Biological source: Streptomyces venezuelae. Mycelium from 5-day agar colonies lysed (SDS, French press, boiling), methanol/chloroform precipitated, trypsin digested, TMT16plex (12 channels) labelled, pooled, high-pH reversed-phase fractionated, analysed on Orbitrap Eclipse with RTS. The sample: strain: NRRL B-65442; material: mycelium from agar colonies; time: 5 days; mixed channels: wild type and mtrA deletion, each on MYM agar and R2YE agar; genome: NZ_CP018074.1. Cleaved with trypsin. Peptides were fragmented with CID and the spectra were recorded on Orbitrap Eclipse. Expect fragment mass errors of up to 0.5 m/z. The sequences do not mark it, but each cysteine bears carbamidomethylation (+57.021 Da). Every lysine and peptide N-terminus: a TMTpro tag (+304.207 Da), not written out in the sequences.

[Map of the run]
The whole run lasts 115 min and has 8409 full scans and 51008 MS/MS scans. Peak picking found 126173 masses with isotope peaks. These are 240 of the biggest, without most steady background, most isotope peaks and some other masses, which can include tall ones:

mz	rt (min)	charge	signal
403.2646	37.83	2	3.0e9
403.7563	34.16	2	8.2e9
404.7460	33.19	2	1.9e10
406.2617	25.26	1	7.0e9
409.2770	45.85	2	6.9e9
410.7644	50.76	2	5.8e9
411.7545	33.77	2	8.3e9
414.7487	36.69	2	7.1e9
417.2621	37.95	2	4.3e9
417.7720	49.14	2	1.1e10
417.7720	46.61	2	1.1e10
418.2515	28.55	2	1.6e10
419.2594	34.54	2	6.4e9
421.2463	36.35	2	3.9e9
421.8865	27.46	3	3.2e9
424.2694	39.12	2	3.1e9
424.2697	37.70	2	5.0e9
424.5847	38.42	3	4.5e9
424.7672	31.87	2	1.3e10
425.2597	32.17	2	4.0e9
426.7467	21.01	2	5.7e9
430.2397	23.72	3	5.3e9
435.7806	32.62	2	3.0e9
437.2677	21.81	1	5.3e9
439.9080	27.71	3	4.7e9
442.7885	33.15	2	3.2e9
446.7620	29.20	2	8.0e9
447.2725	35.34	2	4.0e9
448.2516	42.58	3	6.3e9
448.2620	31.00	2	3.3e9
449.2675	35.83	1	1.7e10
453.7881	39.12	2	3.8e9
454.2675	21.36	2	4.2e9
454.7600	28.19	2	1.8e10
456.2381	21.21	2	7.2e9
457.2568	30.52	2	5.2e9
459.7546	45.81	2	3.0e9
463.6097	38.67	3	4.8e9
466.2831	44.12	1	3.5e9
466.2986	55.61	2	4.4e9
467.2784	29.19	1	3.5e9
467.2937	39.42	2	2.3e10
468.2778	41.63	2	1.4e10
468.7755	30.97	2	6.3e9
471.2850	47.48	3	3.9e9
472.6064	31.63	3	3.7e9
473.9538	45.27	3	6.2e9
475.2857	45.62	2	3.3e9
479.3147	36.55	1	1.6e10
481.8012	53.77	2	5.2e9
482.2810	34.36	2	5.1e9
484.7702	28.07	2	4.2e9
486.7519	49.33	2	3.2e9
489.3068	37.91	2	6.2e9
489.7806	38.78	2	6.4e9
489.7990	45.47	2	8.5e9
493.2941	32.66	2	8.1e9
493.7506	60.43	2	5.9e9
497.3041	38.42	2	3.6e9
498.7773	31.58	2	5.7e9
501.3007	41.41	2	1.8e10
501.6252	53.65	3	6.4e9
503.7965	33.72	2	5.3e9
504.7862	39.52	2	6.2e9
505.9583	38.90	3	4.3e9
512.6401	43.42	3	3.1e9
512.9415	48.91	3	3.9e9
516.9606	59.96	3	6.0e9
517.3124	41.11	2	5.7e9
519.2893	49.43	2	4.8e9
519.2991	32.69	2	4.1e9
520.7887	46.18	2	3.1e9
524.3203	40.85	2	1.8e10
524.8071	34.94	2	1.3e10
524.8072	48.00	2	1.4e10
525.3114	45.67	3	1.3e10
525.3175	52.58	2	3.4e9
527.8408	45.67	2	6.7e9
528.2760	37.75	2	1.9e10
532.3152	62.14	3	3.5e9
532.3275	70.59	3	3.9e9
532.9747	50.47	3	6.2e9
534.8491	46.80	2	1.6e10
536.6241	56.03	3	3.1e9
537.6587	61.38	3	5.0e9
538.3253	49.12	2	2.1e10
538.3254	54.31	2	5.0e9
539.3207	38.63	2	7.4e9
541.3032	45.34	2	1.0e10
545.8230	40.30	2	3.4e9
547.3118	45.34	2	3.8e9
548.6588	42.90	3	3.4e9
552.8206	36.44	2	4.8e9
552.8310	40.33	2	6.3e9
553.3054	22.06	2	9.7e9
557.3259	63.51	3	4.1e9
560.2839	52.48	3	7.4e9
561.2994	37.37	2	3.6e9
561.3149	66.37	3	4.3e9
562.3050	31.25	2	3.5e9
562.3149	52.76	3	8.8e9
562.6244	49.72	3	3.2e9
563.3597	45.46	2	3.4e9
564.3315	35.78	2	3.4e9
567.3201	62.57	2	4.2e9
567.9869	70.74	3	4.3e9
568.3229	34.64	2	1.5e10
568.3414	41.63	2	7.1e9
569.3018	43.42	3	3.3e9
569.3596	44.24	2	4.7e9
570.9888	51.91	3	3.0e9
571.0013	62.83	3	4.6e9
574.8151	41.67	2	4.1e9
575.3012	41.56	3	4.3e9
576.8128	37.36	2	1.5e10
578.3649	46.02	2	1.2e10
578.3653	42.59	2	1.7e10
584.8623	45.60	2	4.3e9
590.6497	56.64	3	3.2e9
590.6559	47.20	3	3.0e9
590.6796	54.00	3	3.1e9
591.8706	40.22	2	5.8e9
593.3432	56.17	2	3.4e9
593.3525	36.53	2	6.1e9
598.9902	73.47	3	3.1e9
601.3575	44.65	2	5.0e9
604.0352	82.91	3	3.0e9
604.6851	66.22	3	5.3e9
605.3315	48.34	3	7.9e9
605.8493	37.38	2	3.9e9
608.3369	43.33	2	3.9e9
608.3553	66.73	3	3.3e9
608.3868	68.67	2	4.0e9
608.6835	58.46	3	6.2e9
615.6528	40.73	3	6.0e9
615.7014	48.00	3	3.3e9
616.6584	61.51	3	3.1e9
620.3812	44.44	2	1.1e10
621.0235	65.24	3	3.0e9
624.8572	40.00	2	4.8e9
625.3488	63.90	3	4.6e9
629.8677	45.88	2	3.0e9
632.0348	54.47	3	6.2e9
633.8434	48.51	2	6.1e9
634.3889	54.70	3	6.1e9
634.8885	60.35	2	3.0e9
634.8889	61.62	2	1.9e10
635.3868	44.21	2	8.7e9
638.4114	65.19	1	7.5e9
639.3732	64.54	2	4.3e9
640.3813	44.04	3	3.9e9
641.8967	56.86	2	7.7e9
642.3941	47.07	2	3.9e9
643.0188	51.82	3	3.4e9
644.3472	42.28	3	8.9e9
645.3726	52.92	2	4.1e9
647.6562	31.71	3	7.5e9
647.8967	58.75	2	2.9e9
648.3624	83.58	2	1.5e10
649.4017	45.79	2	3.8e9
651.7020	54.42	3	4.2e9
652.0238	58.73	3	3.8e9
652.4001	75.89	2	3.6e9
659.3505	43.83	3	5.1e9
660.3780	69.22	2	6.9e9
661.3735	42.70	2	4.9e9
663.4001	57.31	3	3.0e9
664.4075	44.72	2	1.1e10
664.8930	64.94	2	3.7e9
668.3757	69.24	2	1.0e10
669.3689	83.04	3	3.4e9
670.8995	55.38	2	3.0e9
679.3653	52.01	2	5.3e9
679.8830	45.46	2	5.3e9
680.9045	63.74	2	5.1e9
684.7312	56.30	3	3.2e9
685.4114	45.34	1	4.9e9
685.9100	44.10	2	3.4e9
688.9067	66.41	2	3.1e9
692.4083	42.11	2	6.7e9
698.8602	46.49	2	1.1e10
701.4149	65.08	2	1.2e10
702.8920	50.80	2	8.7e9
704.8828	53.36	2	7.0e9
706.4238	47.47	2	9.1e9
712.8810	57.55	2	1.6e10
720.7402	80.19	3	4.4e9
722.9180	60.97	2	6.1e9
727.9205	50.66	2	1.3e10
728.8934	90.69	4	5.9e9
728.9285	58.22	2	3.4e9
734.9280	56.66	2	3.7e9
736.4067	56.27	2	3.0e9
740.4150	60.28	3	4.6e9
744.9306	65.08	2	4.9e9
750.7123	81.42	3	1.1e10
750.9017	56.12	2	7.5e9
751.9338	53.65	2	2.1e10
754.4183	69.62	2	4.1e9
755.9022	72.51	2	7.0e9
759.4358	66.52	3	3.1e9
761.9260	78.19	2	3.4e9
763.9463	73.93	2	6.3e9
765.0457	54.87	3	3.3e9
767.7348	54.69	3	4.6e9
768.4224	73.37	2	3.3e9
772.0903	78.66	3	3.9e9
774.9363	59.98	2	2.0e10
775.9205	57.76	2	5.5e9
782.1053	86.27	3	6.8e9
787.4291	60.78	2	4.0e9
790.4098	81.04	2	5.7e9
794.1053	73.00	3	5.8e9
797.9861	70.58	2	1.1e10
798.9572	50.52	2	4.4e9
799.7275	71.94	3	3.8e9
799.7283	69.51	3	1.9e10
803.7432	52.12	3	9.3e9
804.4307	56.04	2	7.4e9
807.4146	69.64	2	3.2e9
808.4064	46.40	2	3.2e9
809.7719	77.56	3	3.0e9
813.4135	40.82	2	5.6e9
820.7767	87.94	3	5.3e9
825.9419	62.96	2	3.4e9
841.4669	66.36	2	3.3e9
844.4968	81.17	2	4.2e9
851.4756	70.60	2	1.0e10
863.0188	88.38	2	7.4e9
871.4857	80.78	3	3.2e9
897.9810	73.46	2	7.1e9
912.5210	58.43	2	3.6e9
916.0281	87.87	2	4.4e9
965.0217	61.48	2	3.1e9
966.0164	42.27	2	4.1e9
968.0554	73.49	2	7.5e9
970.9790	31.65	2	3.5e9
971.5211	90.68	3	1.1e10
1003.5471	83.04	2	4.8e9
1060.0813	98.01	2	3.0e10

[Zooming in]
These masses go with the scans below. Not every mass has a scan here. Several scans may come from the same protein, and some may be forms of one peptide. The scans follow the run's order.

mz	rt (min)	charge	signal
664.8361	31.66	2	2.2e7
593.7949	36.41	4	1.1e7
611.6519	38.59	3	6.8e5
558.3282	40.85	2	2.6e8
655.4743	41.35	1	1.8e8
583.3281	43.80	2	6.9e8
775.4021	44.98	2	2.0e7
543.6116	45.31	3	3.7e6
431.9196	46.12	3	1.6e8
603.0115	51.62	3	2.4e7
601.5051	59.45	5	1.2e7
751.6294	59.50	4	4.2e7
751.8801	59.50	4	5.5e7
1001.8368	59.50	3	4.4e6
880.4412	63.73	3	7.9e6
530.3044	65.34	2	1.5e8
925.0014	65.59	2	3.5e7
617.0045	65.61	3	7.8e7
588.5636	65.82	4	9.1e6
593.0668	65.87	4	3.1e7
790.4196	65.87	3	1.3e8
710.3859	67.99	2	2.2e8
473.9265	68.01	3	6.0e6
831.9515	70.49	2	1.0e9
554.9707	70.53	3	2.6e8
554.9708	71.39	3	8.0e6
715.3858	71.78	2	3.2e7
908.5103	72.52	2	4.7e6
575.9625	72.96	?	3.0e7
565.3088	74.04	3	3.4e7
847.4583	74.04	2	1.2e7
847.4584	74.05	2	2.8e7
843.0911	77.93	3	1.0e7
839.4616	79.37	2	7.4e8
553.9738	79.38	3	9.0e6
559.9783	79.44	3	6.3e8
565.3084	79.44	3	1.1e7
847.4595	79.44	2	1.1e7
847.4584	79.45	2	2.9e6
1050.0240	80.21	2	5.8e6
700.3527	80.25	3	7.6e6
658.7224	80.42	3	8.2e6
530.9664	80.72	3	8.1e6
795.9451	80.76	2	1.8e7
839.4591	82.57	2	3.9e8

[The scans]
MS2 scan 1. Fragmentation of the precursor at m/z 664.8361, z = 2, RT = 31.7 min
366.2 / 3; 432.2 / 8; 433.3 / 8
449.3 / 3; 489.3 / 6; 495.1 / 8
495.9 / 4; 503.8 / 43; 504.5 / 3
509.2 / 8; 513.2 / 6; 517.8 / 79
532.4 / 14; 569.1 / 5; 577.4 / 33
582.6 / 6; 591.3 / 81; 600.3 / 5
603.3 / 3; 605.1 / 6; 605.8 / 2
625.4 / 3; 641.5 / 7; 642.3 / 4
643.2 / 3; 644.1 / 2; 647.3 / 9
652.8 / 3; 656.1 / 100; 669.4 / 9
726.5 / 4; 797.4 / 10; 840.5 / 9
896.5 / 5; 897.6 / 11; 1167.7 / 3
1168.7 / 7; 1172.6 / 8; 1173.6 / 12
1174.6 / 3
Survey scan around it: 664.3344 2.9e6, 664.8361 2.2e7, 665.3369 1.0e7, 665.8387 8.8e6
Suggested sequence: QVHGNGHFE - 0.99
Ion assignments:
prec-H2O 2+ 656.1
b8 2+ 591.3
b7 2+ 517.8
b2 532.4
b6 897.6
y7 797.4
b3 669.4
b5 840.5
y3 432.2
b1 433.3
a3 641.5
y4 489.3
y8 896.5
b4 726.5
a2 504.5
y5 603.3

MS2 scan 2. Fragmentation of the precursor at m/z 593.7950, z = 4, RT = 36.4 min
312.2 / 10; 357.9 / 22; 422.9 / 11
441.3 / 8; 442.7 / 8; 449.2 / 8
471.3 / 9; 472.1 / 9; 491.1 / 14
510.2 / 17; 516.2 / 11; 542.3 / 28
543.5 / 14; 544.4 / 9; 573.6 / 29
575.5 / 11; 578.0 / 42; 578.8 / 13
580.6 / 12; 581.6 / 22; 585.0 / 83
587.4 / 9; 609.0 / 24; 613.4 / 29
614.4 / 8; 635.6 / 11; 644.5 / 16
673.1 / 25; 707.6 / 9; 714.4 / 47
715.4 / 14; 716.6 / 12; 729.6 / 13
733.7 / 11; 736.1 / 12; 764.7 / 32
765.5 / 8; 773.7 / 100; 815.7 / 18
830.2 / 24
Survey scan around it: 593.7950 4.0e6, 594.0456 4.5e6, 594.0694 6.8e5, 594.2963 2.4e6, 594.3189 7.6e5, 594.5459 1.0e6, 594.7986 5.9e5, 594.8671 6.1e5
Suggested sequence: PM(+15.99)GHTATAEAGSGGLTATEHR - 0.98
Ion assignments:
b14 2+ 773.7
y6 714.4
y16 2+ or b14-H2O 2+ 764.7
y5 613.4
y4 542.3
b11 2+ 673.1
b9 2+ or y19 3+ 609.0
b15 2+ 830.2
y6 2+ 357.9
y17 2+ 815.7
b10 2+ 644.5
y6 isotope 715.4
y15 2+ 729.6
b13-H2O 2+ 736.1
b5 2+ 422.9
y2 312.2
b12-H2O 2+ 707.6
y5 isotope 614.4
y8 2+ 442.7
y3 441.3

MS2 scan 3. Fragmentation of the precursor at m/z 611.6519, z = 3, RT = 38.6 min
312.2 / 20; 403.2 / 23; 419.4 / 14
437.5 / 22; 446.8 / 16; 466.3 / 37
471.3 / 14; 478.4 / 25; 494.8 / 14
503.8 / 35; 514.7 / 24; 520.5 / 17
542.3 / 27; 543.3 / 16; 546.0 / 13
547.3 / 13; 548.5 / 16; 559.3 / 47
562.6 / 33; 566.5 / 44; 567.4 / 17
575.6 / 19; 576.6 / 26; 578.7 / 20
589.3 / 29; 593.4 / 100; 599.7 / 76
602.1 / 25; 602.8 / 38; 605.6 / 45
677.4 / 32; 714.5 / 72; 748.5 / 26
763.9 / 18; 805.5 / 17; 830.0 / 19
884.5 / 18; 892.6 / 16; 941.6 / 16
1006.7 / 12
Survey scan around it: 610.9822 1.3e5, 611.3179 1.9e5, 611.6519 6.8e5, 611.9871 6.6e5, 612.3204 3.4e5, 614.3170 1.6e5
Compared with scan 2, this peptide measures about 539.22 Da lighter. Recurring here: scan 2's y2, y4 and y6. Moved by the same mass, divided by the ion's charge: scan 2's b14 2+ to 503.8 (b9 2+ here).
Suggested sequence: ATAEAGSGGLTATEHR - 0.99
Ion assignments:
y6 714.5
b8-H2O 2+ 466.3
b9 2+ 503.8
b4 677.4
y4 542.3
b5 748.5
b11-H2O 2+ 602.1
y10 2+ 514.7
y2 312.2
b15 2+ 830.0
y8 884.5
b6 805.5
a3 520.5
y9 941.6
b3 548.5
b7 892.6
b9-H2O 2+ 494.8
y9 2+ 471.3

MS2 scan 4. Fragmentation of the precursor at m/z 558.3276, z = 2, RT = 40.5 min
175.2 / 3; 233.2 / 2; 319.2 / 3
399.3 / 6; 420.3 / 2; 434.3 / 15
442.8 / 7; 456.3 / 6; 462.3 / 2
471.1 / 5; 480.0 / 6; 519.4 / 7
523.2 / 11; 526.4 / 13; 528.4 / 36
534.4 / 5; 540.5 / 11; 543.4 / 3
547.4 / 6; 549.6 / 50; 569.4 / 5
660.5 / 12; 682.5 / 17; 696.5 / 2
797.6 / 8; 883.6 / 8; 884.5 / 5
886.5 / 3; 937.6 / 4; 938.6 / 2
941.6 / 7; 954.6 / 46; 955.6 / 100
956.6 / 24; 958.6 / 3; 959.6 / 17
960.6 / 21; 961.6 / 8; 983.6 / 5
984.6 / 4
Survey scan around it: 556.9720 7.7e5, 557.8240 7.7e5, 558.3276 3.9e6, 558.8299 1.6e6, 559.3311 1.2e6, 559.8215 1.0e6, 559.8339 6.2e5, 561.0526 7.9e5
Suggested sequence: ELLHSGR - 0.99
Ion assignments:
prec-H2O 2+ 549.6
y6 682.5
b1 434.3
b3 660.5
b4 797.6
b6 941.6
a2 519.4
y4 456.3
b4 2+ 399.3
b2 547.4
b5 884.5
y5 569.4
y3 319.2
y1 175.2

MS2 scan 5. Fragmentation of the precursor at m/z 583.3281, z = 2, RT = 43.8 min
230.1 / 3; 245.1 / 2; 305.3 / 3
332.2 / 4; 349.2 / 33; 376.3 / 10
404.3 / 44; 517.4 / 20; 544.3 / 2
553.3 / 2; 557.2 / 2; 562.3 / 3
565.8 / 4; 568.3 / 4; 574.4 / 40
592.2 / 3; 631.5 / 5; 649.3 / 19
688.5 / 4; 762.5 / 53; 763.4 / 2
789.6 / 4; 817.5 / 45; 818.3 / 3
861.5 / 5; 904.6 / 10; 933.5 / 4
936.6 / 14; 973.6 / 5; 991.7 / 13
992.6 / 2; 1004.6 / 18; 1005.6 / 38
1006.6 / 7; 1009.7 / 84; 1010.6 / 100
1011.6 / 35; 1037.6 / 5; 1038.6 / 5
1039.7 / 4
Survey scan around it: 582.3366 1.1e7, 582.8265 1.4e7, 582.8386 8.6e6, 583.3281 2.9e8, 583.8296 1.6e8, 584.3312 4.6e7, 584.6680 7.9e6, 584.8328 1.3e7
Suggested sequence: VLGGGESSR - 0.99
Ion assignments:
y8 762.5
b6 817.5
b1 404.3
y3 349.2
b2 517.4
y7 649.3
b8 991.7
a1 376.3
b7 904.6
b8-H2O 973.6
b4 631.5
y3-NH3 332.2
b5 688.5
a6 789.6
y6 592.2
y8 isotope 763.4
b8 isotope 992.6
y2-NH3 245.1

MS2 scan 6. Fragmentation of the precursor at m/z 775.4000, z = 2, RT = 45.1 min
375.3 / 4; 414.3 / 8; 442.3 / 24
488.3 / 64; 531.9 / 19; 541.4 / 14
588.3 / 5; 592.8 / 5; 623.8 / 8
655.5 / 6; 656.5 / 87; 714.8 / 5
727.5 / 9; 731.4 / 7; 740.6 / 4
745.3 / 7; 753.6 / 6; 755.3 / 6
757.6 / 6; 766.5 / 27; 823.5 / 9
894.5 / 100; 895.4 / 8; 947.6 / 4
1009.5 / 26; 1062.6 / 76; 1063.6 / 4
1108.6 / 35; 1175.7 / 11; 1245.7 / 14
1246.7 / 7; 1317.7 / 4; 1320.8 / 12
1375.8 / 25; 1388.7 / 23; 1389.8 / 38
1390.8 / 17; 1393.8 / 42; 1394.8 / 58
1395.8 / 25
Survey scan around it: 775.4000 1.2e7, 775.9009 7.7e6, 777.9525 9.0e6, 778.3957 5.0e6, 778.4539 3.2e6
Suggested sequence: HVDAGYDIAER - 0.99
Ion assignments:
y8 894.5
b3 656.5
b7 1062.6
y4 488.3
y10 1108.6
y9 1009.5
b10 1375.8
b1 442.3
b7 2+ 531.9
b2 541.4
b8 1175.7
b4 727.5
y7 823.5
a1 414.3
y8 isotope 895.4
b9 1246.7
b8 2+ 588.3
b7 isotope 1063.6
b6 947.6
y3 375.3

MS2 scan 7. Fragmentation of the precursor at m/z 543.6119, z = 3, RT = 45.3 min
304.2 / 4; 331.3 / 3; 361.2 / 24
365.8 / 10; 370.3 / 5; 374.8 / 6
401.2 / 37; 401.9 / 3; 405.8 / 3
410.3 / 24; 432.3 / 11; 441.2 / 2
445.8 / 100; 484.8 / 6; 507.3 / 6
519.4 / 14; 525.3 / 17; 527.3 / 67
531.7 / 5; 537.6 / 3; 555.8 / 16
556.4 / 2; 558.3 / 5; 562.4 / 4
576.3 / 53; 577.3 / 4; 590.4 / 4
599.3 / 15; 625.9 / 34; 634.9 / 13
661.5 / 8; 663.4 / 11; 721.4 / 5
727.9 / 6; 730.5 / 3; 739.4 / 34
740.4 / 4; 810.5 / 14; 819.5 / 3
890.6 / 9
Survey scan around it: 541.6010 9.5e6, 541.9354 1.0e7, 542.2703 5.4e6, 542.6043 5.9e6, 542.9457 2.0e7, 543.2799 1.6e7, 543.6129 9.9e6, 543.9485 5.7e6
Suggested sequence: DAAVSAAYGSAGER - 0.99
Ion assignments:
b7 2+ 445.8
b8 2+ 527.3
y6 576.3
y7 739.4
b11-H2O 2+ 625.9
y3 361.2
b6 2+ 410.3
y11-H2O 2+ 525.3
b9 2+ 555.8
b10 2+ 599.3
y8 810.5
y5 519.4
b11 2+ 634.9
y4 432.3
b12 2+ 663.4
b7 890.6
b4 661.5
b13 2+ 727.9
y10 2+ 484.8
y6-H2O 558.3
y7 2+ 370.3
y7-H2O 721.4
y2 304.2
y6 isotope 577.3
y7 isotope 740.4
b3 562.4
b10-H2O 2+ 590.4
y8 2+ 405.8
b6 819.5
b5-H2O 730.5
y9 2+ 441.2

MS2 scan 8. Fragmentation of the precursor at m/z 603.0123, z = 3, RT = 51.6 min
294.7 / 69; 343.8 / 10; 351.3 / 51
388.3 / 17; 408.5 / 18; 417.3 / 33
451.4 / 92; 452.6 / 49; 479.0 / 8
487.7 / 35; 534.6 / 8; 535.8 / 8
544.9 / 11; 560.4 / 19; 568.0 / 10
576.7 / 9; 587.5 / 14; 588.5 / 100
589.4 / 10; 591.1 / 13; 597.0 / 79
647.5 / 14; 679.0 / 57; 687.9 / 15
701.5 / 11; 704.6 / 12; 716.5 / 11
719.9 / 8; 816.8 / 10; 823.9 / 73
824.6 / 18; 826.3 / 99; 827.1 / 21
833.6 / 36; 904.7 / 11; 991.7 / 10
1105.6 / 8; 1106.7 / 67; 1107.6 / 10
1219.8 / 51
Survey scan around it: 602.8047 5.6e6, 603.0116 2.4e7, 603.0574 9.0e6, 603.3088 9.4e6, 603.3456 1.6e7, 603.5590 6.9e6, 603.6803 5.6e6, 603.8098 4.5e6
Suggested sequence: AALSGEASDIHK - 0.99
Ion assignments:
y2 588.5
y1 451.4
prec-H2O 3+ 597.0
y2 2+ 294.7
b9 1106.7
b11 2+ 679.0
y3 2+ 351.3
b10 1219.8
b6 833.6
y6 2+ or b8-H2O 2+ 487.7
b6 2+ 417.3
b3 560.4
b6-H2O 2+ 408.5
b4 647.5
b5 704.6
b7 904.7
y11 2+ 716.5
b9-H2O 2+ 544.9
y3 701.5
y2 isotope 589.4
b8 991.7
b9 isotope 1107.6
y6-H2O 2+ 479.0

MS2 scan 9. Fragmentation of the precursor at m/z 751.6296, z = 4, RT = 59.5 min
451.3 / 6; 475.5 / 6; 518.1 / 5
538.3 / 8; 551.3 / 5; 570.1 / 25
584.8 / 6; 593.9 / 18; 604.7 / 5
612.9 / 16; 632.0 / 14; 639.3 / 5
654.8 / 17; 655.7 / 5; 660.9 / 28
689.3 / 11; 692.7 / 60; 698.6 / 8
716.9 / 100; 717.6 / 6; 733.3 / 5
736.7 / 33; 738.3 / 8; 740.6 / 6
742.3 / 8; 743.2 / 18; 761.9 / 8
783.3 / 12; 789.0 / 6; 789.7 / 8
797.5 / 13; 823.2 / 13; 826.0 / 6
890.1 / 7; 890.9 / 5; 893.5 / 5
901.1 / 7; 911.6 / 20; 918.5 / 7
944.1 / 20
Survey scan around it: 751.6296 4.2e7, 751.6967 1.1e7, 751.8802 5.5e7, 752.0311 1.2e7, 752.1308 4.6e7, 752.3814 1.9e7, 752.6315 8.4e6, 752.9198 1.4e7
Suggested sequence: QVHGNGHFELVQGAGGSLNGTTSFER - 0.99
Ion assignments:
b19 3+ 736.7
b17 3+ 660.9
b13 3+ 570.1
y8 911.6
b25 3+ 944.1
b14 3+ 593.9
b15 3+ 612.9
b16 3+ 632.0
b22 3+ 823.2
y7 797.5
y4 538.3
b14 2+ 890.1
b15 2+ 918.5
y3 451.3
y6 740.6
y5 639.3
y8-H2O 893.5

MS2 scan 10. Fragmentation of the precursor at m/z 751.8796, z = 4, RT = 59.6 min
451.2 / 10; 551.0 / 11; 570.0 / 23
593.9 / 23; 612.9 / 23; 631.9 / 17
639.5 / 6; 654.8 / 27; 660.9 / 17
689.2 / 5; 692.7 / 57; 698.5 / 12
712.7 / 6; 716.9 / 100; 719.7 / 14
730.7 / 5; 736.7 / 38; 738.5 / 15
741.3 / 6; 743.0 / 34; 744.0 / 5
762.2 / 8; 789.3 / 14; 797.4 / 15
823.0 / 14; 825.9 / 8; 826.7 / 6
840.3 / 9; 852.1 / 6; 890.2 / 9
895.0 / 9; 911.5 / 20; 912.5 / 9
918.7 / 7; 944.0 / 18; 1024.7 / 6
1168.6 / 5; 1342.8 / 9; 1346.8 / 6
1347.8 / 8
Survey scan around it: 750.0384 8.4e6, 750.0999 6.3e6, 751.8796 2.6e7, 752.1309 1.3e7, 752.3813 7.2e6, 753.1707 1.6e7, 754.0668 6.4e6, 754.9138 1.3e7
Suggested sequence: QVHGNGHFELVQGAGGSLNGTTSFER at M+1 - 0.90
Ion assignments:
b19 3+ 736.7
b13 3+ 570.0
b14 3+ 593.9
b15 3+ 612.9
y8 911.5
b25 3+ 944.0
b16 3+ 631.9
b17 3+ 660.9
y7 797.4
b21 3+ 789.3
b22 3+ 823.0
b18 3+ or a4 698.5
y3 451.2
b14 2+ 890.2
b5 840.3
y8 isotope 912.5
b12 2+ 825.9
b11 2+ 762.2
b15 2+ 918.7
y15 2+ 741.3
y9 1024.7
b10 2+ 712.7
y5 639.5
y11 1168.6

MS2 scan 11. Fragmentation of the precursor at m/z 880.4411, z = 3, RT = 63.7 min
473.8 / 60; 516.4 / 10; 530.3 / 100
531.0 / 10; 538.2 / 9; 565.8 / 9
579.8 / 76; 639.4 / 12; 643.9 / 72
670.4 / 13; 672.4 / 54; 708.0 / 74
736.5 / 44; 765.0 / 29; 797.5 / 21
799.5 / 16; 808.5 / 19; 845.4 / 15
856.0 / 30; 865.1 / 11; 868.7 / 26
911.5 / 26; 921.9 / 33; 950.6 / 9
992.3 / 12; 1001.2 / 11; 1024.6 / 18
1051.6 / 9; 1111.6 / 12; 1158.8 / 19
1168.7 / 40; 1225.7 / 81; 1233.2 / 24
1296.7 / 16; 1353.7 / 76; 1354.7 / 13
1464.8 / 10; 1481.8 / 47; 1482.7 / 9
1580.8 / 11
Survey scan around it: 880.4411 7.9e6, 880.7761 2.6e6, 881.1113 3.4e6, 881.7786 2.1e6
Against scan 9, the neutral mass is about 364.19 Da lighter. Recurring here: that scan's y4, y5, y7 and y8. Shifted by that mass, divided by the ion's charge: scan 9's b14 2+ to 708.0 (b11 2+ here), b15 2+ to 736.5 (b12 2+ here).
Suggested sequence: GNGHFELVQGAGGSLNGTTSFER - 0.99
Ion assignments:
b7 2+ 530.3
y12 1225.7
b8 2+ 579.8
y14 1353.7
b11 2+ 708.0
b9 2+ 643.9
b6 2+ 473.8
b10 2+ 672.4
y15 1481.8
b12 2+ 736.5
y11 or b21 2+ 1168.7
b16 2+ 921.9
b15-H2O 2+ 856.0
b13 2+ 765.0
y8 911.5
b22 2+ 1233.2
y7 797.5
b8 1158.8
b14 2+ 808.5
y9 1024.6
y13 1296.7
b5-H2O or b14-H2O 2+ 799.5
y14 isotope 1354.7
b4 670.4
b18-H2O 2+ 992.3
y10 1111.6
y5 639.4
b15 2+ 865.1
y16 1580.8
b18 2+ 1001.2
b3-NH3 516.4
y15-NH3 1464.8
b17 2+ 950.6
y4 538.2
b19 2+ 1051.6
y15 isotope 1482.7

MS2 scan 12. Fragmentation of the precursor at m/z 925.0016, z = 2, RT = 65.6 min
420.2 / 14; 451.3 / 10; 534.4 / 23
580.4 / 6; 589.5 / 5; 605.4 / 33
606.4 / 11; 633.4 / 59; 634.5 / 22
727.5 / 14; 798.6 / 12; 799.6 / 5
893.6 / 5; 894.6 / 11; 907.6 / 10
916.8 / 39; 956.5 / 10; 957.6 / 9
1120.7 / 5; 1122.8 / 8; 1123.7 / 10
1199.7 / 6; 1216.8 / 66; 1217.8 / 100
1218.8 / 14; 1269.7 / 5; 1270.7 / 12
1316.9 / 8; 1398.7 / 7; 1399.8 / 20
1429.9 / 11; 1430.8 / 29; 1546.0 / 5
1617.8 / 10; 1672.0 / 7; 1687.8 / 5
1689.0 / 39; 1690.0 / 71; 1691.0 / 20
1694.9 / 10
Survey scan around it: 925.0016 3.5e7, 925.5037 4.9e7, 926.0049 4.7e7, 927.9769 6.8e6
Suggested sequence: DNVPYGTAFEK - 0.99
Ion assignments:
y8 1216.8
b3 633.4
a3 605.4
b2 534.4
b3 isotope 634.5
b1 420.2
y3 727.5
y4 798.6
y10 1429.9
y1 451.3
y6 956.5
b8 1122.8
b10 1398.7
y8-NH3 1199.7
y2 580.4
b5 893.6
b9 1269.7
y4 isotope 799.6

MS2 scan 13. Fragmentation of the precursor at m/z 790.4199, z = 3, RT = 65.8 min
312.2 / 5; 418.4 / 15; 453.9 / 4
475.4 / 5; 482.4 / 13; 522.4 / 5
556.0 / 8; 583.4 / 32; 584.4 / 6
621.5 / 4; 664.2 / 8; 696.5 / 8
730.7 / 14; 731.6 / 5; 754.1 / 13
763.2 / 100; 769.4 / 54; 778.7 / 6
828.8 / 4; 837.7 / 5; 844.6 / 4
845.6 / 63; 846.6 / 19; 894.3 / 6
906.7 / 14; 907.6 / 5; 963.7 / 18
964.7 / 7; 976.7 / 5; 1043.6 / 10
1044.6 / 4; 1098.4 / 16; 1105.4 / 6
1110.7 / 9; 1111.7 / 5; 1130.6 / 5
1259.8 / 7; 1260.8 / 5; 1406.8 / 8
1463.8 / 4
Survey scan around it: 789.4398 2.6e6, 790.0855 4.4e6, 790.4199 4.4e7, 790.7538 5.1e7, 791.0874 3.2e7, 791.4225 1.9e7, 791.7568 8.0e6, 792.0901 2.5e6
Suggested sequence: IGPGTDPTSEM(+15.99)GPLITAVHR - 0.99
Ion assignments:
y14 2+ 763.2
b6 845.6
y5 583.4
b6 isotope 846.6
y9 963.7
b19 2+ 1098.4
b1 418.4
y8 906.7
b5 730.7
y4 482.4
y14-H2O 2+ 754.1
b8 1043.6
y10 1110.7
y12 2+ 664.2
y10 2+ 556.0
b11 1406.8
y6 696.5
y9 isotope 964.7
b10 1259.8
y5 isotope 584.4
b15 2+ 894.3
y8 isotope 907.6
b2 475.4
y10 isotope 1111.7
y19 2+ 976.7
y2 312.2
b10 isotope 1260.8
b8 2+ 522.4
b5 isotope 731.6
b9 1130.6
b14 2+ 837.7
b12 1463.8
y8 2+ 453.9
b8 isotope 1044.6
b10-H2O 2+ 621.5
b14-H2O 2+ 828.8

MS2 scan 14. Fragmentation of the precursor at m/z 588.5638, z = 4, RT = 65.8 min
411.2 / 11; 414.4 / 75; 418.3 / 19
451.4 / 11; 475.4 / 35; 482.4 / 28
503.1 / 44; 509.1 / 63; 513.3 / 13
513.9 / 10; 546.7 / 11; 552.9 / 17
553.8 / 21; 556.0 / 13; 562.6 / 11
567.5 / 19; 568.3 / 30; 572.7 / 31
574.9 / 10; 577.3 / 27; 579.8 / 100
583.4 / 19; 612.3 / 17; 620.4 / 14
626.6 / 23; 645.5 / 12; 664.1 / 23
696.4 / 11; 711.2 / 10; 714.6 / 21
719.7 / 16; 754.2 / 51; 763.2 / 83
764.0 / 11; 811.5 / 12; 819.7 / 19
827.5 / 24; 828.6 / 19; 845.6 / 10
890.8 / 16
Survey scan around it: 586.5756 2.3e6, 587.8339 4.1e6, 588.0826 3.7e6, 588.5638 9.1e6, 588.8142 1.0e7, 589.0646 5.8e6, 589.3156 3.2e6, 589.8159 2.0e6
Relative to scan 13, the neutral mass is about 18.01 Da lighter. Shared peaks include scan 13's b1, b2, y5, y6, y10 2+, y12 2+ and y14 2+. Shifted by that mass: that scan's b6 to 827.5.
Suggested sequence: IGPGTD(-18.01)PTSEM(+15.99)GPLITAVHR - 0.55; IGPGT(-18.01)DPTSEM(+15.99)GPLITAVHR - 0.20; IGPGTDPT(-18.01)SEM(+15.99)GPLITAVHR - 0.10
Ion assignments (top candidate):
y14 2+ 763.2
y14 3+ 509.1
b2 475.4
y4 or y9 2+ 482.4
b6 827.5
y12 2+ 664.1
y13 2+ or b12-H2O 2+ 714.6
b1 418.3
y5 583.4
y17 2+ 890.8
y11 2+ 620.4
y10 2+ 556.0
y15 2+ 811.5
y3 411.2
y6 696.4

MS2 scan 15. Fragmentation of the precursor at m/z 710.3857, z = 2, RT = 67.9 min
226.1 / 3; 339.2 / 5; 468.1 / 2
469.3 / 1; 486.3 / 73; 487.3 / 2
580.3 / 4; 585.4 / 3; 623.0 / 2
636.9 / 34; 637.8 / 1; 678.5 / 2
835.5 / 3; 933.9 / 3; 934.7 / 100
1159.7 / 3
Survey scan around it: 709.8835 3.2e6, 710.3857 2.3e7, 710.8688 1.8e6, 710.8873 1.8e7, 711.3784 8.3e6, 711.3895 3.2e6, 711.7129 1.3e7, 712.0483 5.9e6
Suggested sequence: TSGGVEVPQIE - 0.90
Ion assignments:
b7 934.7
y4 486.3
b9 1159.7
b6 835.5
y5 585.4
y4 isotope 487.3
a5 678.5

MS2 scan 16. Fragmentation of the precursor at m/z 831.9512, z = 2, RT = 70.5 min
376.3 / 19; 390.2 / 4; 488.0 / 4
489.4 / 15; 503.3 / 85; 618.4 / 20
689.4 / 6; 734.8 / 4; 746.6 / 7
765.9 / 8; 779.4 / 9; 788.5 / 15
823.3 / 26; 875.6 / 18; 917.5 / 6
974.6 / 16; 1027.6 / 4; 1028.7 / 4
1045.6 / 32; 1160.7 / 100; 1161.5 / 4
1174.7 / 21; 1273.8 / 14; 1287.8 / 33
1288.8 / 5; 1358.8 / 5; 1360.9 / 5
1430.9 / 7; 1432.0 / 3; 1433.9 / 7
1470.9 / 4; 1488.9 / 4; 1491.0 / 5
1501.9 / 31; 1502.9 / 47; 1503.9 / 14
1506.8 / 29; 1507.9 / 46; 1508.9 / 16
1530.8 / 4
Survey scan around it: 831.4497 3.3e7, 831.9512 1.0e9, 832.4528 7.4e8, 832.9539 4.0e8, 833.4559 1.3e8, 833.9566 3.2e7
Suggested sequence: ALEQEVADLSQR - 0.99
Ion assignments:
b8 1160.7
y4 503.3
y11 1287.8
y9 1045.6
prec-H2O 2+ 823.3
y10 1174.7
y5 or b3 618.4
b1 376.3
b5 875.6
b6 974.6
y7 788.5
b2 489.4
b9 1273.8
b4 746.6
y8 917.5
y6 689.4
b10 1360.9
y11 isotope 1288.8
b11 1488.9
b11-H2O 1470.9
y3 390.2

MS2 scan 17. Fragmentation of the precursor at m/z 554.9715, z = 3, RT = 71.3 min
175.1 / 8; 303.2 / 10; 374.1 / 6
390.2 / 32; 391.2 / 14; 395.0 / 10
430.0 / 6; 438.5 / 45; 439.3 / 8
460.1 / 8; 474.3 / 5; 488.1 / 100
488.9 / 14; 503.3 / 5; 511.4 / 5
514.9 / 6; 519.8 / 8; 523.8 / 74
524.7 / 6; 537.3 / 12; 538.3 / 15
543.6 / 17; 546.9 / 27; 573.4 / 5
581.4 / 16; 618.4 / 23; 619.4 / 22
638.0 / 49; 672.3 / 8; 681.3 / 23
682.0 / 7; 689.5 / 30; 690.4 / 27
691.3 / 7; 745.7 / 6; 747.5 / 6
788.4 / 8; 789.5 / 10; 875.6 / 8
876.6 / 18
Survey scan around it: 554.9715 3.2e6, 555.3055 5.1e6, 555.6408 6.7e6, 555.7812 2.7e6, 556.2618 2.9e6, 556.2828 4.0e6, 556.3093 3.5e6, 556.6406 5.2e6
The same neutral mass as scan 16, in a different charge state. Shared peaks include that scan's b5, y3, y4, y6 and y7.
Suggested sequence: ALEQEVADLSQR - 0.99
Ion assignments:
b6 2+ 488.1
b5 2+ 438.5
y3 390.2
y6 689.5
b10 2+ 681.3
y5 or b3 618.4
y7 2+ 395.0
y2 303.2
b5 875.6
y7 788.4
y1 175.1
y4 503.3

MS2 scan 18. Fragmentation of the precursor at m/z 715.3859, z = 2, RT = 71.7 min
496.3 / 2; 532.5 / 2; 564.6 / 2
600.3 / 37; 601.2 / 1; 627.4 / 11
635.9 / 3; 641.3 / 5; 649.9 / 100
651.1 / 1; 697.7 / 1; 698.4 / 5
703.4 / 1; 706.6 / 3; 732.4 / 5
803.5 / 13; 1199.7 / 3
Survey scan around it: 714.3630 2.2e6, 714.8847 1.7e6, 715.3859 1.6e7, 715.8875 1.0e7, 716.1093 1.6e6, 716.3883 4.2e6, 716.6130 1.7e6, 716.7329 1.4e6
Suggested sequence: TYYAPNNAVL - 0.90
Ion assignments:
b4 803.5
y6 627.4
y7 698.4
b3 732.4
b8 1199.7
prec-H2O 2+ 706.6

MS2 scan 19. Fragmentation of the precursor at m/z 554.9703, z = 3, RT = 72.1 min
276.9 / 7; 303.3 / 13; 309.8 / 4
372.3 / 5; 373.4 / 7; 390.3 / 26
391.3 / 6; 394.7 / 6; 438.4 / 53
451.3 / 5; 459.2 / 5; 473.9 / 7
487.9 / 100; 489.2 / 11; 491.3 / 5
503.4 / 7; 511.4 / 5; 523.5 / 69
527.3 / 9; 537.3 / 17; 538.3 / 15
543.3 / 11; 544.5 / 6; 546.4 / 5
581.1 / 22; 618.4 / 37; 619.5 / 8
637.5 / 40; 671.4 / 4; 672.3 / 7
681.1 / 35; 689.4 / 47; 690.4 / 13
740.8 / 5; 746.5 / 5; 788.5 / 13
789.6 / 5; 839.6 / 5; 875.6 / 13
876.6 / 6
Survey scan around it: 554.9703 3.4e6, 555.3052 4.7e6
Same neutral mass as scan 16, at another charge, but 2 min later. The peaks in common include scan 16's b2, b4, b5, y3, y4, y6 and y7.
Suggested sequence: ALEQEVADLSQR - 0.99
Ion assignments:
b6 2+ 487.9
y9 2+ or b7 2+ 523.5
b5 2+ 438.4
y6 689.4
b9 2+ 637.5
y5 or b3 618.4
b10 2+ 681.1
y3 390.3
b8 2+ 581.1
y6 isotope 690.4
y7 788.5
b5 875.6
y2 303.3
b2 489.2
y4 503.4
y3 isotope 391.3
y7 2+ 394.7
b5 isotope 876.6
y8 2+ 459.2
b4 746.5
y7 isotope 789.6
y3-H2O 372.3
y6-H2O 671.4

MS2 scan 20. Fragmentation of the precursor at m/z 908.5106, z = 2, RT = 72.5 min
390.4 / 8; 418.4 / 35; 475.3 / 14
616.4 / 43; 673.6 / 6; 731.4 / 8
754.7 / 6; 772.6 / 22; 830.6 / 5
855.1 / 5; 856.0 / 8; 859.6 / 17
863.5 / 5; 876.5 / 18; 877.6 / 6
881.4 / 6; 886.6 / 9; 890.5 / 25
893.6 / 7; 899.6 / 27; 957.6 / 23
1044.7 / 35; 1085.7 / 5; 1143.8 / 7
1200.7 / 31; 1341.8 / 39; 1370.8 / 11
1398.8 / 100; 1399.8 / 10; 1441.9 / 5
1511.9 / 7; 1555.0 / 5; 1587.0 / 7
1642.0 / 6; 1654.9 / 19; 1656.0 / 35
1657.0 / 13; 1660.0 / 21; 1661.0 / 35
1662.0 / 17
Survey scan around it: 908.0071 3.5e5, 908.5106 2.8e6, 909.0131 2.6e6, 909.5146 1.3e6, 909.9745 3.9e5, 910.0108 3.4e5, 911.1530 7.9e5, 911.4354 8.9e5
Suggested sequence: LGPTVSPEDAVALSR - 0.99
Ion assignments:
y14 1398.8
y6 616.4
y13 1341.8
y10 1044.7
b1 418.4
b9 1200.7
prec-H2O 2+ 899.6
y9 957.6
b5 772.6
b6 859.6
b2 475.3
b11 1370.8
y14 isotope 1399.8
y7 731.4
a1 390.4
y11 1143.8
b14 1642.0
b4 673.6
b5-H2O 754.7
b12 1441.9
b13 1555.0
b8 1085.7

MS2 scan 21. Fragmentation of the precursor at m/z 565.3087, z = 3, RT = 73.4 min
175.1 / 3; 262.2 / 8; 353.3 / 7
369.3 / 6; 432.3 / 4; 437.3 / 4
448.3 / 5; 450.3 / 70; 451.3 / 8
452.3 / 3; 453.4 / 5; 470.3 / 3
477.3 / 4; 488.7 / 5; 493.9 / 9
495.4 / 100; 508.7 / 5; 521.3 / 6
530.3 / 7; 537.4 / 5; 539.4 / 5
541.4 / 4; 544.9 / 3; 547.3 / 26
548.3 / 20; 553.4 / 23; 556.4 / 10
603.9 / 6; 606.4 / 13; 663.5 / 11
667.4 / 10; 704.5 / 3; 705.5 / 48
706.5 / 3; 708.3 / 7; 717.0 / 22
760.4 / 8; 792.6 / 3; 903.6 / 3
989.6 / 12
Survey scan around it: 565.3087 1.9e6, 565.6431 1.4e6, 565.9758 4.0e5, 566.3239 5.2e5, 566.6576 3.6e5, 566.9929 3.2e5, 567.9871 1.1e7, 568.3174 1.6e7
Suggested sequence: SDVVPAIEM(+15.99)AVSR - 0.99
Ion assignments:
y9 2+ 495.4
b4 705.5
b11 2+ 717.0
b3 606.4
y9 989.6
b10 2+ 667.4
b7 2+ 493.9
b12 2+ 760.4
y2 262.2
y6 708.3
y4 432.3
b6 2+ 437.3
y10 2+ 544.9
y1 175.1
b4 isotope 706.5

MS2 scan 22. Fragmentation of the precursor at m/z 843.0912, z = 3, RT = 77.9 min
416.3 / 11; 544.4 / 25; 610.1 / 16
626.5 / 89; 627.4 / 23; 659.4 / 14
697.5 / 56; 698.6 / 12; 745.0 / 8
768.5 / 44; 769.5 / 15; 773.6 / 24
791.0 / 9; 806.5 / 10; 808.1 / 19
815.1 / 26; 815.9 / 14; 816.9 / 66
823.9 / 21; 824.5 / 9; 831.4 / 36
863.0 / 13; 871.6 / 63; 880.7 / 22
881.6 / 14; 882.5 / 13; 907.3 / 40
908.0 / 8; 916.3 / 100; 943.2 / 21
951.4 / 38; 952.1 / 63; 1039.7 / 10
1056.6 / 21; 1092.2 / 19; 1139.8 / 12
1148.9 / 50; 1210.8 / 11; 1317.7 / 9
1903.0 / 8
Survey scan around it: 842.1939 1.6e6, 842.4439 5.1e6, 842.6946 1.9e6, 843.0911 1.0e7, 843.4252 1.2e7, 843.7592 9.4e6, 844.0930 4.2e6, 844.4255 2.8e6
Suggested sequence: AGDM(+15.99)FNDM(+15.99)VGNGTLAAPLAIGR - 0.90
Ion assignments:
b15 2+ 916.3
y6 626.5
b14-H2O 2+ 871.6
y7 697.5
b20 2+ 1148.9
y8 768.5
b15-H2O 2+ 907.3
b16 2+ 951.4
b13-H2O 2+ 815.1
b12 2+ 773.6
y6 isotope 627.4
b14 2+ 880.7
b13 2+ 823.9
b18 2+ 1056.6
b19 2+ 1092.2
b8 2+ 610.1
y8 isotope 769.5
b9 2+ 659.4
b20-H2O 2+ 1139.8
y7 isotope 698.6
y4 416.3
y13 1210.8
y11 1039.7
b9 1317.7
b11 2+ 745.0

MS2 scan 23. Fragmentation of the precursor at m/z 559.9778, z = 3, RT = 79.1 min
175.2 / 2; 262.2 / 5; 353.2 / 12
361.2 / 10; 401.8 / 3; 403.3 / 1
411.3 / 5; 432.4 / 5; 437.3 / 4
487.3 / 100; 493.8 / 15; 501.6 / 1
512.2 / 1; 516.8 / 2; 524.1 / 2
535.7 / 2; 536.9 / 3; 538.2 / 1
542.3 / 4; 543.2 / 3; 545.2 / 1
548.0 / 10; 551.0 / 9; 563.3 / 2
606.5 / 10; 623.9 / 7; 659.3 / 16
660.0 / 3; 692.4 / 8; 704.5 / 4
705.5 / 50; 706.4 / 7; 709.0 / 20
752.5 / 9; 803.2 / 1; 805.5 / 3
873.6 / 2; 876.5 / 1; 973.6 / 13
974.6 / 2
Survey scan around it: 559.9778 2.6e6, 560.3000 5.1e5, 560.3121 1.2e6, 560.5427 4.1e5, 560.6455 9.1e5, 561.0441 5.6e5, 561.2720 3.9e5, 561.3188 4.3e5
Against scan 21, the neutral mass is about 15.99 Da lighter. Shared peaks include scan 21's b3, b4, b6 2+, b7 2+, y1, y2 and y4. Moved by the same mass, divided by the ion's charge: scan 21's b10 2+ to 659.3, b11 2+ to 709.0, b12 2+ to 752.5, y6 to 692.4, y9 to 973.6.
Suggested sequence: SDVVPAIEMAVSR - 0.99
Ion assignments:
y9 2+ 487.3
b4 705.5
b11 2+ 709.0
b10 2+ 659.3
b7 2+ 493.8
y9 973.6
b4 2+ 353.2
b3 606.5
y3 361.2
b12 2+ 752.5
y6 692.4
b9 2+ 623.9
b4 isotope 706.4
y4 432.4
y2 262.2
b6 2+ 437.3
b5 2+ 401.8
y10 2+ 536.9
y7 805.5
b6 873.6
y9 isotope 974.6
y5 563.3
y1 175.2
y8 876.5

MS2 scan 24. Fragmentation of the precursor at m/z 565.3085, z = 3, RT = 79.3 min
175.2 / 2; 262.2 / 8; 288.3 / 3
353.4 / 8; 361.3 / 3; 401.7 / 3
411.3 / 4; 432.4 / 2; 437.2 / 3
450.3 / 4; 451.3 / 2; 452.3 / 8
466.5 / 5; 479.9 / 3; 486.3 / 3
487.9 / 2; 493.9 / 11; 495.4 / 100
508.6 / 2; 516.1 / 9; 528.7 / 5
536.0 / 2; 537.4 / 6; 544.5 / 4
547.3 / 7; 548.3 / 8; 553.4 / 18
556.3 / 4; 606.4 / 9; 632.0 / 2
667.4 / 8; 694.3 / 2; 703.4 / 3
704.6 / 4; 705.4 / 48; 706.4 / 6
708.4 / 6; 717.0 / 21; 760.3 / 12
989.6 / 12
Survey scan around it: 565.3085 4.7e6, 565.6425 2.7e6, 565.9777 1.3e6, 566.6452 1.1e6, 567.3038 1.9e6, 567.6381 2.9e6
The same precursor as scan 21, but 6 min later. Recurring here: scan 21's b11 2+, b12 2+, y1, y2, y4, y6, y9 and y9 2+.
Suggested sequence: SDVVPAIEM(+15.99)AVSR - 0.99
Ion assignments:
y9 2+ 495.4
b4 705.4
b11 2+ 717.0
b12 2+ 760.3
y9 989.6
b7 2+ 493.9
b3 606.4
b10 2+ 667.4
y2 262.2
b4 isotope 706.4
y6 708.4
y7 2+ 411.3
y3 361.3
y9-H2O 2+ 486.3
b9 2+ 632.0
y4 432.4
y1 175.2

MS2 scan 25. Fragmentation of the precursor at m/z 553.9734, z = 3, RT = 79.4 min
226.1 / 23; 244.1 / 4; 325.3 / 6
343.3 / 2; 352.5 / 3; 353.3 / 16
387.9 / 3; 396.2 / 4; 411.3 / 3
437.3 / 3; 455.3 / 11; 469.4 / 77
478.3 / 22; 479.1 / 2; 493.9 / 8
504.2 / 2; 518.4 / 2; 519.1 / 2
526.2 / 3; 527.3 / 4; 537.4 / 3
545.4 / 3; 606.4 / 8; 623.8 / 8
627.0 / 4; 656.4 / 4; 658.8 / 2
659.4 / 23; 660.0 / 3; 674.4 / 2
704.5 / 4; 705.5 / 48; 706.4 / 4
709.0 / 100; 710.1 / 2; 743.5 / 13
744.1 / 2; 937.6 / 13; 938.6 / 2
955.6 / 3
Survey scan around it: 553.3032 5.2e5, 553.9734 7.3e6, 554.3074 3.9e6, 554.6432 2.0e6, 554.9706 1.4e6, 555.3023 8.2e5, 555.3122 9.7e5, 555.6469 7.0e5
Relative to scan 23, this peptide measures about 18.01 Da lighter. Recurring here: scan 23's b3, b4, b4 2+, b6 2+, b7 2+, b9 2+, b10 2+ and b11 2+. Moved by the same mass, divided by the ion's charge: that scan's b12 2+ to 743.5, y2 to 244.1, y3 to 343.3, y5 to 545.4, y6 to 674.4.
Suggested sequence: SDVVPAIEMAVS(-18.01)R - 0.90
Ion assignments:
b11 2+ 709.0
y9-H2O 2+ 469.4
b4 705.5
b10 2+ 659.4
y2-H2O 226.1
y9 2+ 478.3
b4 2+ 353.3
y9-H2O 937.6
b12 2+ 743.5
b7 2+ 493.9
b3 606.4
b9 2+ 623.8
y3-H2O 325.3
y2 244.1
b4 isotope 706.4
y6-H2O 656.4
y5-H2O 527.3
y4-H2O 396.2
b6 2+ 437.3
y9 955.6
y5 545.4
y3 343.3
y6 674.4

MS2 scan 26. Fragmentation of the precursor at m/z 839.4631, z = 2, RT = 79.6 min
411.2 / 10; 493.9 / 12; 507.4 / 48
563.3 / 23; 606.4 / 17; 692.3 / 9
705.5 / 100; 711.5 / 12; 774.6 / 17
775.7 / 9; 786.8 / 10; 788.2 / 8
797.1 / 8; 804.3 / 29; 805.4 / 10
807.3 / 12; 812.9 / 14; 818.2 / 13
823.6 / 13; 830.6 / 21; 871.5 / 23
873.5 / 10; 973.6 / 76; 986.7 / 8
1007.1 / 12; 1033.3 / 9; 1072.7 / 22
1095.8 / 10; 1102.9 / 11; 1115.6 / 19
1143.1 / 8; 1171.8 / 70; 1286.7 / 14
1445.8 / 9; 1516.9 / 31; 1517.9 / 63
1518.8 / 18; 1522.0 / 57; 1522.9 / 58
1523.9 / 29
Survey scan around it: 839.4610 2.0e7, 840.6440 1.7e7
Same neutral mass as scan 23, in a different charge state. The peaks in common include that scan's b3, b4, b6, y5, y6, y7 and y9.
Suggested sequence: SDVVPAIEMAVSR - 0.99
Ion assignments:
b4 705.5
y9 973.6
y11 1171.8
b2 507.4
y5 563.3
y10 1072.7
prec-H2O 2+ 830.6
b8 1115.6
a5 774.6
b3 606.4
y12 1286.7
y7 805.4
b6 873.5
y6 692.3
b7 986.7

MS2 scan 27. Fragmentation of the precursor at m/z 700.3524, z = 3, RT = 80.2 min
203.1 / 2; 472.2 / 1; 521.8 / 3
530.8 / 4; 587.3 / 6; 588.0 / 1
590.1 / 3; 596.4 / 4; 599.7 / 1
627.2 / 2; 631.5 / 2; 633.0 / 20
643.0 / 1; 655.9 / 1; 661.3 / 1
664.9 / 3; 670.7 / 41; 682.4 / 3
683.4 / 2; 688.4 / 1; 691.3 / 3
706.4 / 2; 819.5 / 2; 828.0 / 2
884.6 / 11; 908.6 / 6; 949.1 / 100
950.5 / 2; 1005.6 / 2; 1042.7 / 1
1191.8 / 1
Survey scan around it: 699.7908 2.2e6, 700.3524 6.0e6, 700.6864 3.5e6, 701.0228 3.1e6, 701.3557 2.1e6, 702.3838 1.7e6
Suggested sequence: TNYFETMPTHQLELA - 0.90
Ion assignments:
b13 2+ 949.1
b12 2+ 884.6
y8 908.6
b7-H2O 2+ 587.3
b7 2+ 596.4
b6 2+ 530.8
b11 2+ 828.0
b14 2+ 1005.6

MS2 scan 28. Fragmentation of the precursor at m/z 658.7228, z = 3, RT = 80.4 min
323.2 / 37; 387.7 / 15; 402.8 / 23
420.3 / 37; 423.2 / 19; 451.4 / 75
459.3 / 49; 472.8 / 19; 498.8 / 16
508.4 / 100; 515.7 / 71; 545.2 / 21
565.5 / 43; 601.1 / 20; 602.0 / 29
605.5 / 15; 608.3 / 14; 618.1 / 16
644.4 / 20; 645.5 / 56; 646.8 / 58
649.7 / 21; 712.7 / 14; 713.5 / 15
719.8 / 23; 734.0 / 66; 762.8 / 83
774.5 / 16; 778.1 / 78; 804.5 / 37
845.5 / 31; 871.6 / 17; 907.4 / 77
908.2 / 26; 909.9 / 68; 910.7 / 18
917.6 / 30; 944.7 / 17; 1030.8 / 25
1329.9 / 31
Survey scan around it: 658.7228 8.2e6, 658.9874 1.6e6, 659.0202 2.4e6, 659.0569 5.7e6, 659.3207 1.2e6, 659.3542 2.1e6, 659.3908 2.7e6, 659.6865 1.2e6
Suggested sequence: DAIAELIVAEHGK - 0.99
Ion assignments:
y2 508.4
b12 2+ 762.8
y12 2+ 778.1
y1 451.4
b7 2+ 515.7
b11 2+ 734.0
y3 645.5
b6 2+ 459.3
b8 2+ 565.5
y3 2+ 323.2
b5 804.5
b1 420.3
y5 845.5
b10 1329.9
b6 917.6
b7 1030.8
b5 2+ 402.8
b9 2+ 601.1
y6 2+ 472.8
y6 944.7
y4 774.5

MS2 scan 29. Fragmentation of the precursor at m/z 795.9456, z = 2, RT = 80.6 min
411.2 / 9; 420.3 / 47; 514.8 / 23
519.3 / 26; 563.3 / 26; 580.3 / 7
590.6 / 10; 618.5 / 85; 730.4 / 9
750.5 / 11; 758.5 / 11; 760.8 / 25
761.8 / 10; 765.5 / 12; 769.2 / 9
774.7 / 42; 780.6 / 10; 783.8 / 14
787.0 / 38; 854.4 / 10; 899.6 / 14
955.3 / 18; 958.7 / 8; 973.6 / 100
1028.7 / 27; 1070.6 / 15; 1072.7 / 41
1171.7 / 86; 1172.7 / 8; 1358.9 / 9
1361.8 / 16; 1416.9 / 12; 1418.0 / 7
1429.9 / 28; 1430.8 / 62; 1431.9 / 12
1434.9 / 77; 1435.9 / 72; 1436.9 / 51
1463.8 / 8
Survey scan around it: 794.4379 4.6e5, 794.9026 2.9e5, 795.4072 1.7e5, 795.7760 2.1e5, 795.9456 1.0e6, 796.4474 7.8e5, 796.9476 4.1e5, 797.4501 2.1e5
Against scan 23, this peptide measures about 87.03 Da lighter. Shared peaks include that scan's y5 and y9. Moved by the same mass, divided by the ion's charge: that scan's b3 to 519.3 (b2 here), b4 to 618.5 (b3 here), b9 2+ to 580.3 (b8 2+ here).
Suggested sequence: DVVPAIEMAVSR - 0.99
Ion assignments:
y9 973.6
y11 1171.7
b3 618.5
b1 420.3
y10 1072.7
prec-H2O 2+ 787.0
b7 1028.7
b2 519.3
y5 563.3
b6 899.6
b11 1416.9
a5 758.5
a3 590.6
y11 isotope 1172.7
b8 2+ 580.3
b11 isotope 1418.0

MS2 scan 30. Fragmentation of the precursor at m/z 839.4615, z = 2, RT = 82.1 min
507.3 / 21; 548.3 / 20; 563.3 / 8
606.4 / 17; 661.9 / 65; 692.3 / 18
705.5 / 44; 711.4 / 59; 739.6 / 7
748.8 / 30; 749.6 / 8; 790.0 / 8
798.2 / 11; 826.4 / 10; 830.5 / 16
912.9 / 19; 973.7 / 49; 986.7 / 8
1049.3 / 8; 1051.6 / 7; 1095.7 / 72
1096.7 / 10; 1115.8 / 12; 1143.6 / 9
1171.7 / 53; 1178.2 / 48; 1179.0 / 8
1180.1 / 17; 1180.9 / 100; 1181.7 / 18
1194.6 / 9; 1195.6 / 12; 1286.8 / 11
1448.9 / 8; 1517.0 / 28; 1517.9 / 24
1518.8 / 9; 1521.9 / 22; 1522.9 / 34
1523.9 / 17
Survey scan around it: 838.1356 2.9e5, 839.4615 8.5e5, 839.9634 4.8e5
The same neutral mass as scan 23, at another charge, but 3 min later. The peaks in common include that scan's b3, b4, y5, y6 and y9.
Suggested sequence: SDVVPAIEMAVSR - 0.99
Ion assignments:
y11 1171.7
y9 973.7
b4 705.5
b2 507.3
y6 692.3
b3 606.4
prec-H2O 2+ 830.5
b8 1115.8
y12 1286.8
b7 986.7
y5 563.3

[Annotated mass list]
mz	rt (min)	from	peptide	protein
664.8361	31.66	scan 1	QVHGNGHFE	Peptidase M16 (A0A5P2APB1)
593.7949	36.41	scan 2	PM(+15.99)GHTATAEAGSGGLTATEHR	Peptidase M16 (A0A5P2APB1)
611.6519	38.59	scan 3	ATAEAGSGGLTATEHR	Peptidase M16 (A0A5P2APB1)
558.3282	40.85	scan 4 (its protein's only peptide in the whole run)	ELLHSGR	pknB (rests on one peptide)
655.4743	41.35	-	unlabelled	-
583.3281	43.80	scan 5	VLGGGESSR	Peptidase M16 (A0A5P2APB1)
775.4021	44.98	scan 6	HVDAGYDIAER	hutU
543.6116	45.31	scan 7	DAAVSAAYGSAGER	mmsA
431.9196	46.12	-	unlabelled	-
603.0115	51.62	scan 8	AALSGEASDIHK	hutU
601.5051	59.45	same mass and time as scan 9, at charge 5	QVHGNGHFELVQGAGGSLNGTTSFER	Peptidase M16 (A0A5P2APB1)
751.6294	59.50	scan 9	QVHGNGHFELVQGAGGSLNGTTSFER	Peptidase M16 (A0A5P2APB1)
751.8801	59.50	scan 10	QVHGNGHFELVQGAGGSLNGTTSFER at M+1	Peptidase M16 (A0A5P2APB1)
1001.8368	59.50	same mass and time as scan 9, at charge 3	QVHGNGHFELVQGAGGSLNGTTSFER	Peptidase M16 (A0A5P2APB1)
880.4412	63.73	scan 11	GNGHFELVQGAGGSLNGTTSFER	Peptidase M16 (A0A5P2APB1)
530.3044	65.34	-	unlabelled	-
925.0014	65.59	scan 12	DNVPYGTAFEK	Peptidase M16 (A0A5P2APB1)
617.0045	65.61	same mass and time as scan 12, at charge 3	DNVPYGTAFEK	Peptidase M16 (A0A5P2APB1)
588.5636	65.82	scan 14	IGPGTD(-18.01)PTSEM(+15.99)GPLITAVHR (site uncertain)	mmsA
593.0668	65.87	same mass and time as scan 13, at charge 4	IGPGTDPTSEM(+15.99)GPLITAVHR	mmsA
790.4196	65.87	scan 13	IGPGTDPTSEM(+15.99)GPLITAVHR	mmsA
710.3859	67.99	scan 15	TSGGVEVPQIE	Peptidase M16 (A0A5P2APB1)
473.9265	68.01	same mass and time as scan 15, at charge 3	TSGGVEVPQIE	Peptidase M16 (A0A5P2APB1)
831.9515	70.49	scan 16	ALEQEVADLSQR	Transcriptional regulatory protein PdtaR (A0A5P2BE13)
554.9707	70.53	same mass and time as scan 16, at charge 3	ALEQEVADLSQR	Transcriptional regulatory protein PdtaR (A0A5P2BE13)
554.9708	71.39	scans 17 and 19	ALEQEVADLSQR	Transcriptional regulatory protein PdtaR (A0A5P2BE13)
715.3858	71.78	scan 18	TYYAPNNAVL	Peptidase M16 (A0A5P2APB1)
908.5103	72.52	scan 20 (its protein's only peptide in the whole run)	LGPTVSPEDAVALSR	ORFIV (rests on one peptide)
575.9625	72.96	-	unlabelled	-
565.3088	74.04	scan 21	SDVVPAIEM(+15.99)AVSR	Transcriptional regulatory protein PdtaR (A0A5P2BE13)
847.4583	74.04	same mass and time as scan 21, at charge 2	SDVVPAIEM(+15.99)AVSR	Transcriptional regulatory protein PdtaR (A0A5P2BE13)
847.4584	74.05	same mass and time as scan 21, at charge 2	SDVVPAIEM(+15.99)AVSR	Transcriptional regulatory protein PdtaR (A0A5P2BE13)
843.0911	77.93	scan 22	AGDM(+15.99)FNDM(+15.99)VGNGTLAAPLAIGR	hutU
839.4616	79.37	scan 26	SDVVPAIEMAVSR	Transcriptional regulatory protein PdtaR (A0A5P2BE13)
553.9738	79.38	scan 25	SDVVPAIEMAVS(-18.01)R	Transcriptional regulatory protein PdtaR (A0A5P2BE13)
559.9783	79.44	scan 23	SDVVPAIEMAVSR	Transcriptional regulatory protein PdtaR (A0A5P2BE13)
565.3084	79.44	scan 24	SDVVPAIEM(+15.99)AVSR	Transcriptional regulatory protein PdtaR (A0A5P2BE13)
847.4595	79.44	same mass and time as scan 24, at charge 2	SDVVPAIEM(+15.99)AVSR	Transcriptional regulatory protein PdtaR (A0A5P2BE13)
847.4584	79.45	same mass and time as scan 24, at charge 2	SDVVPAIEM(+15.99)AVSR	Transcriptional regulatory protein PdtaR (A0A5P2BE13)
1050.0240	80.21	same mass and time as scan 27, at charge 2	TNYFETMPTHQLELA	Peptidase M16 (A0A5P2APB1)
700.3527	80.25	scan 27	TNYFETMPTHQLELA	Peptidase M16 (A0A5P2APB1)
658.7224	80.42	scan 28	DAIAELIVAEHGK	mmsA
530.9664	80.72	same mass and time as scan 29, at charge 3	DVVPAIEMAVSR	Transcriptional regulatory protein PdtaR (A0A5P2BE13)
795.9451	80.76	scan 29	DVVPAIEMAVSR	Transcriptional regulatory protein PdtaR (A0A5P2BE13)
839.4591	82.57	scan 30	SDVVPAIEMAVSR	Transcriptional regulatory protein PdtaR (A0A5P2BE13)

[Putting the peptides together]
- Scans 1, 2, 3, 5, 9, 10, 11, 12, 15, 18 and 27: 10 peptides of Peptidase M16 (DEJ46_10080, A0A5P2APB1). These scans cover residues 2-22, 74-114, 150-160, 197-206, 286-294 and 329-339 of its 448 residues.
- Scans 6, 8 and 22: 3 peptides of Urocanate hydratase (hutU, A0A5P2B0D8). These scans cover residues 358-369, 415-436 and 527-537 of its 563 residues.
- Scans 7, 13, 14 and 28: 3 peptides of methylmalonate-semialdehyde dehydrogenase (CoA acylating) (mmsA, A0A5P2AV08). These scans cover residues 85-97, 271-284 and 314-333 of its 503 residues.
- Scans 16, 17, 19, 21, 23, 24, 25, 26, 29 and 30: 3 peptides of Transcriptional regulatory protein PdtaR (DEJ47_09075, A0A5P2BE13). These scans cover residues 131-143 and 149-160 of its 219 residues.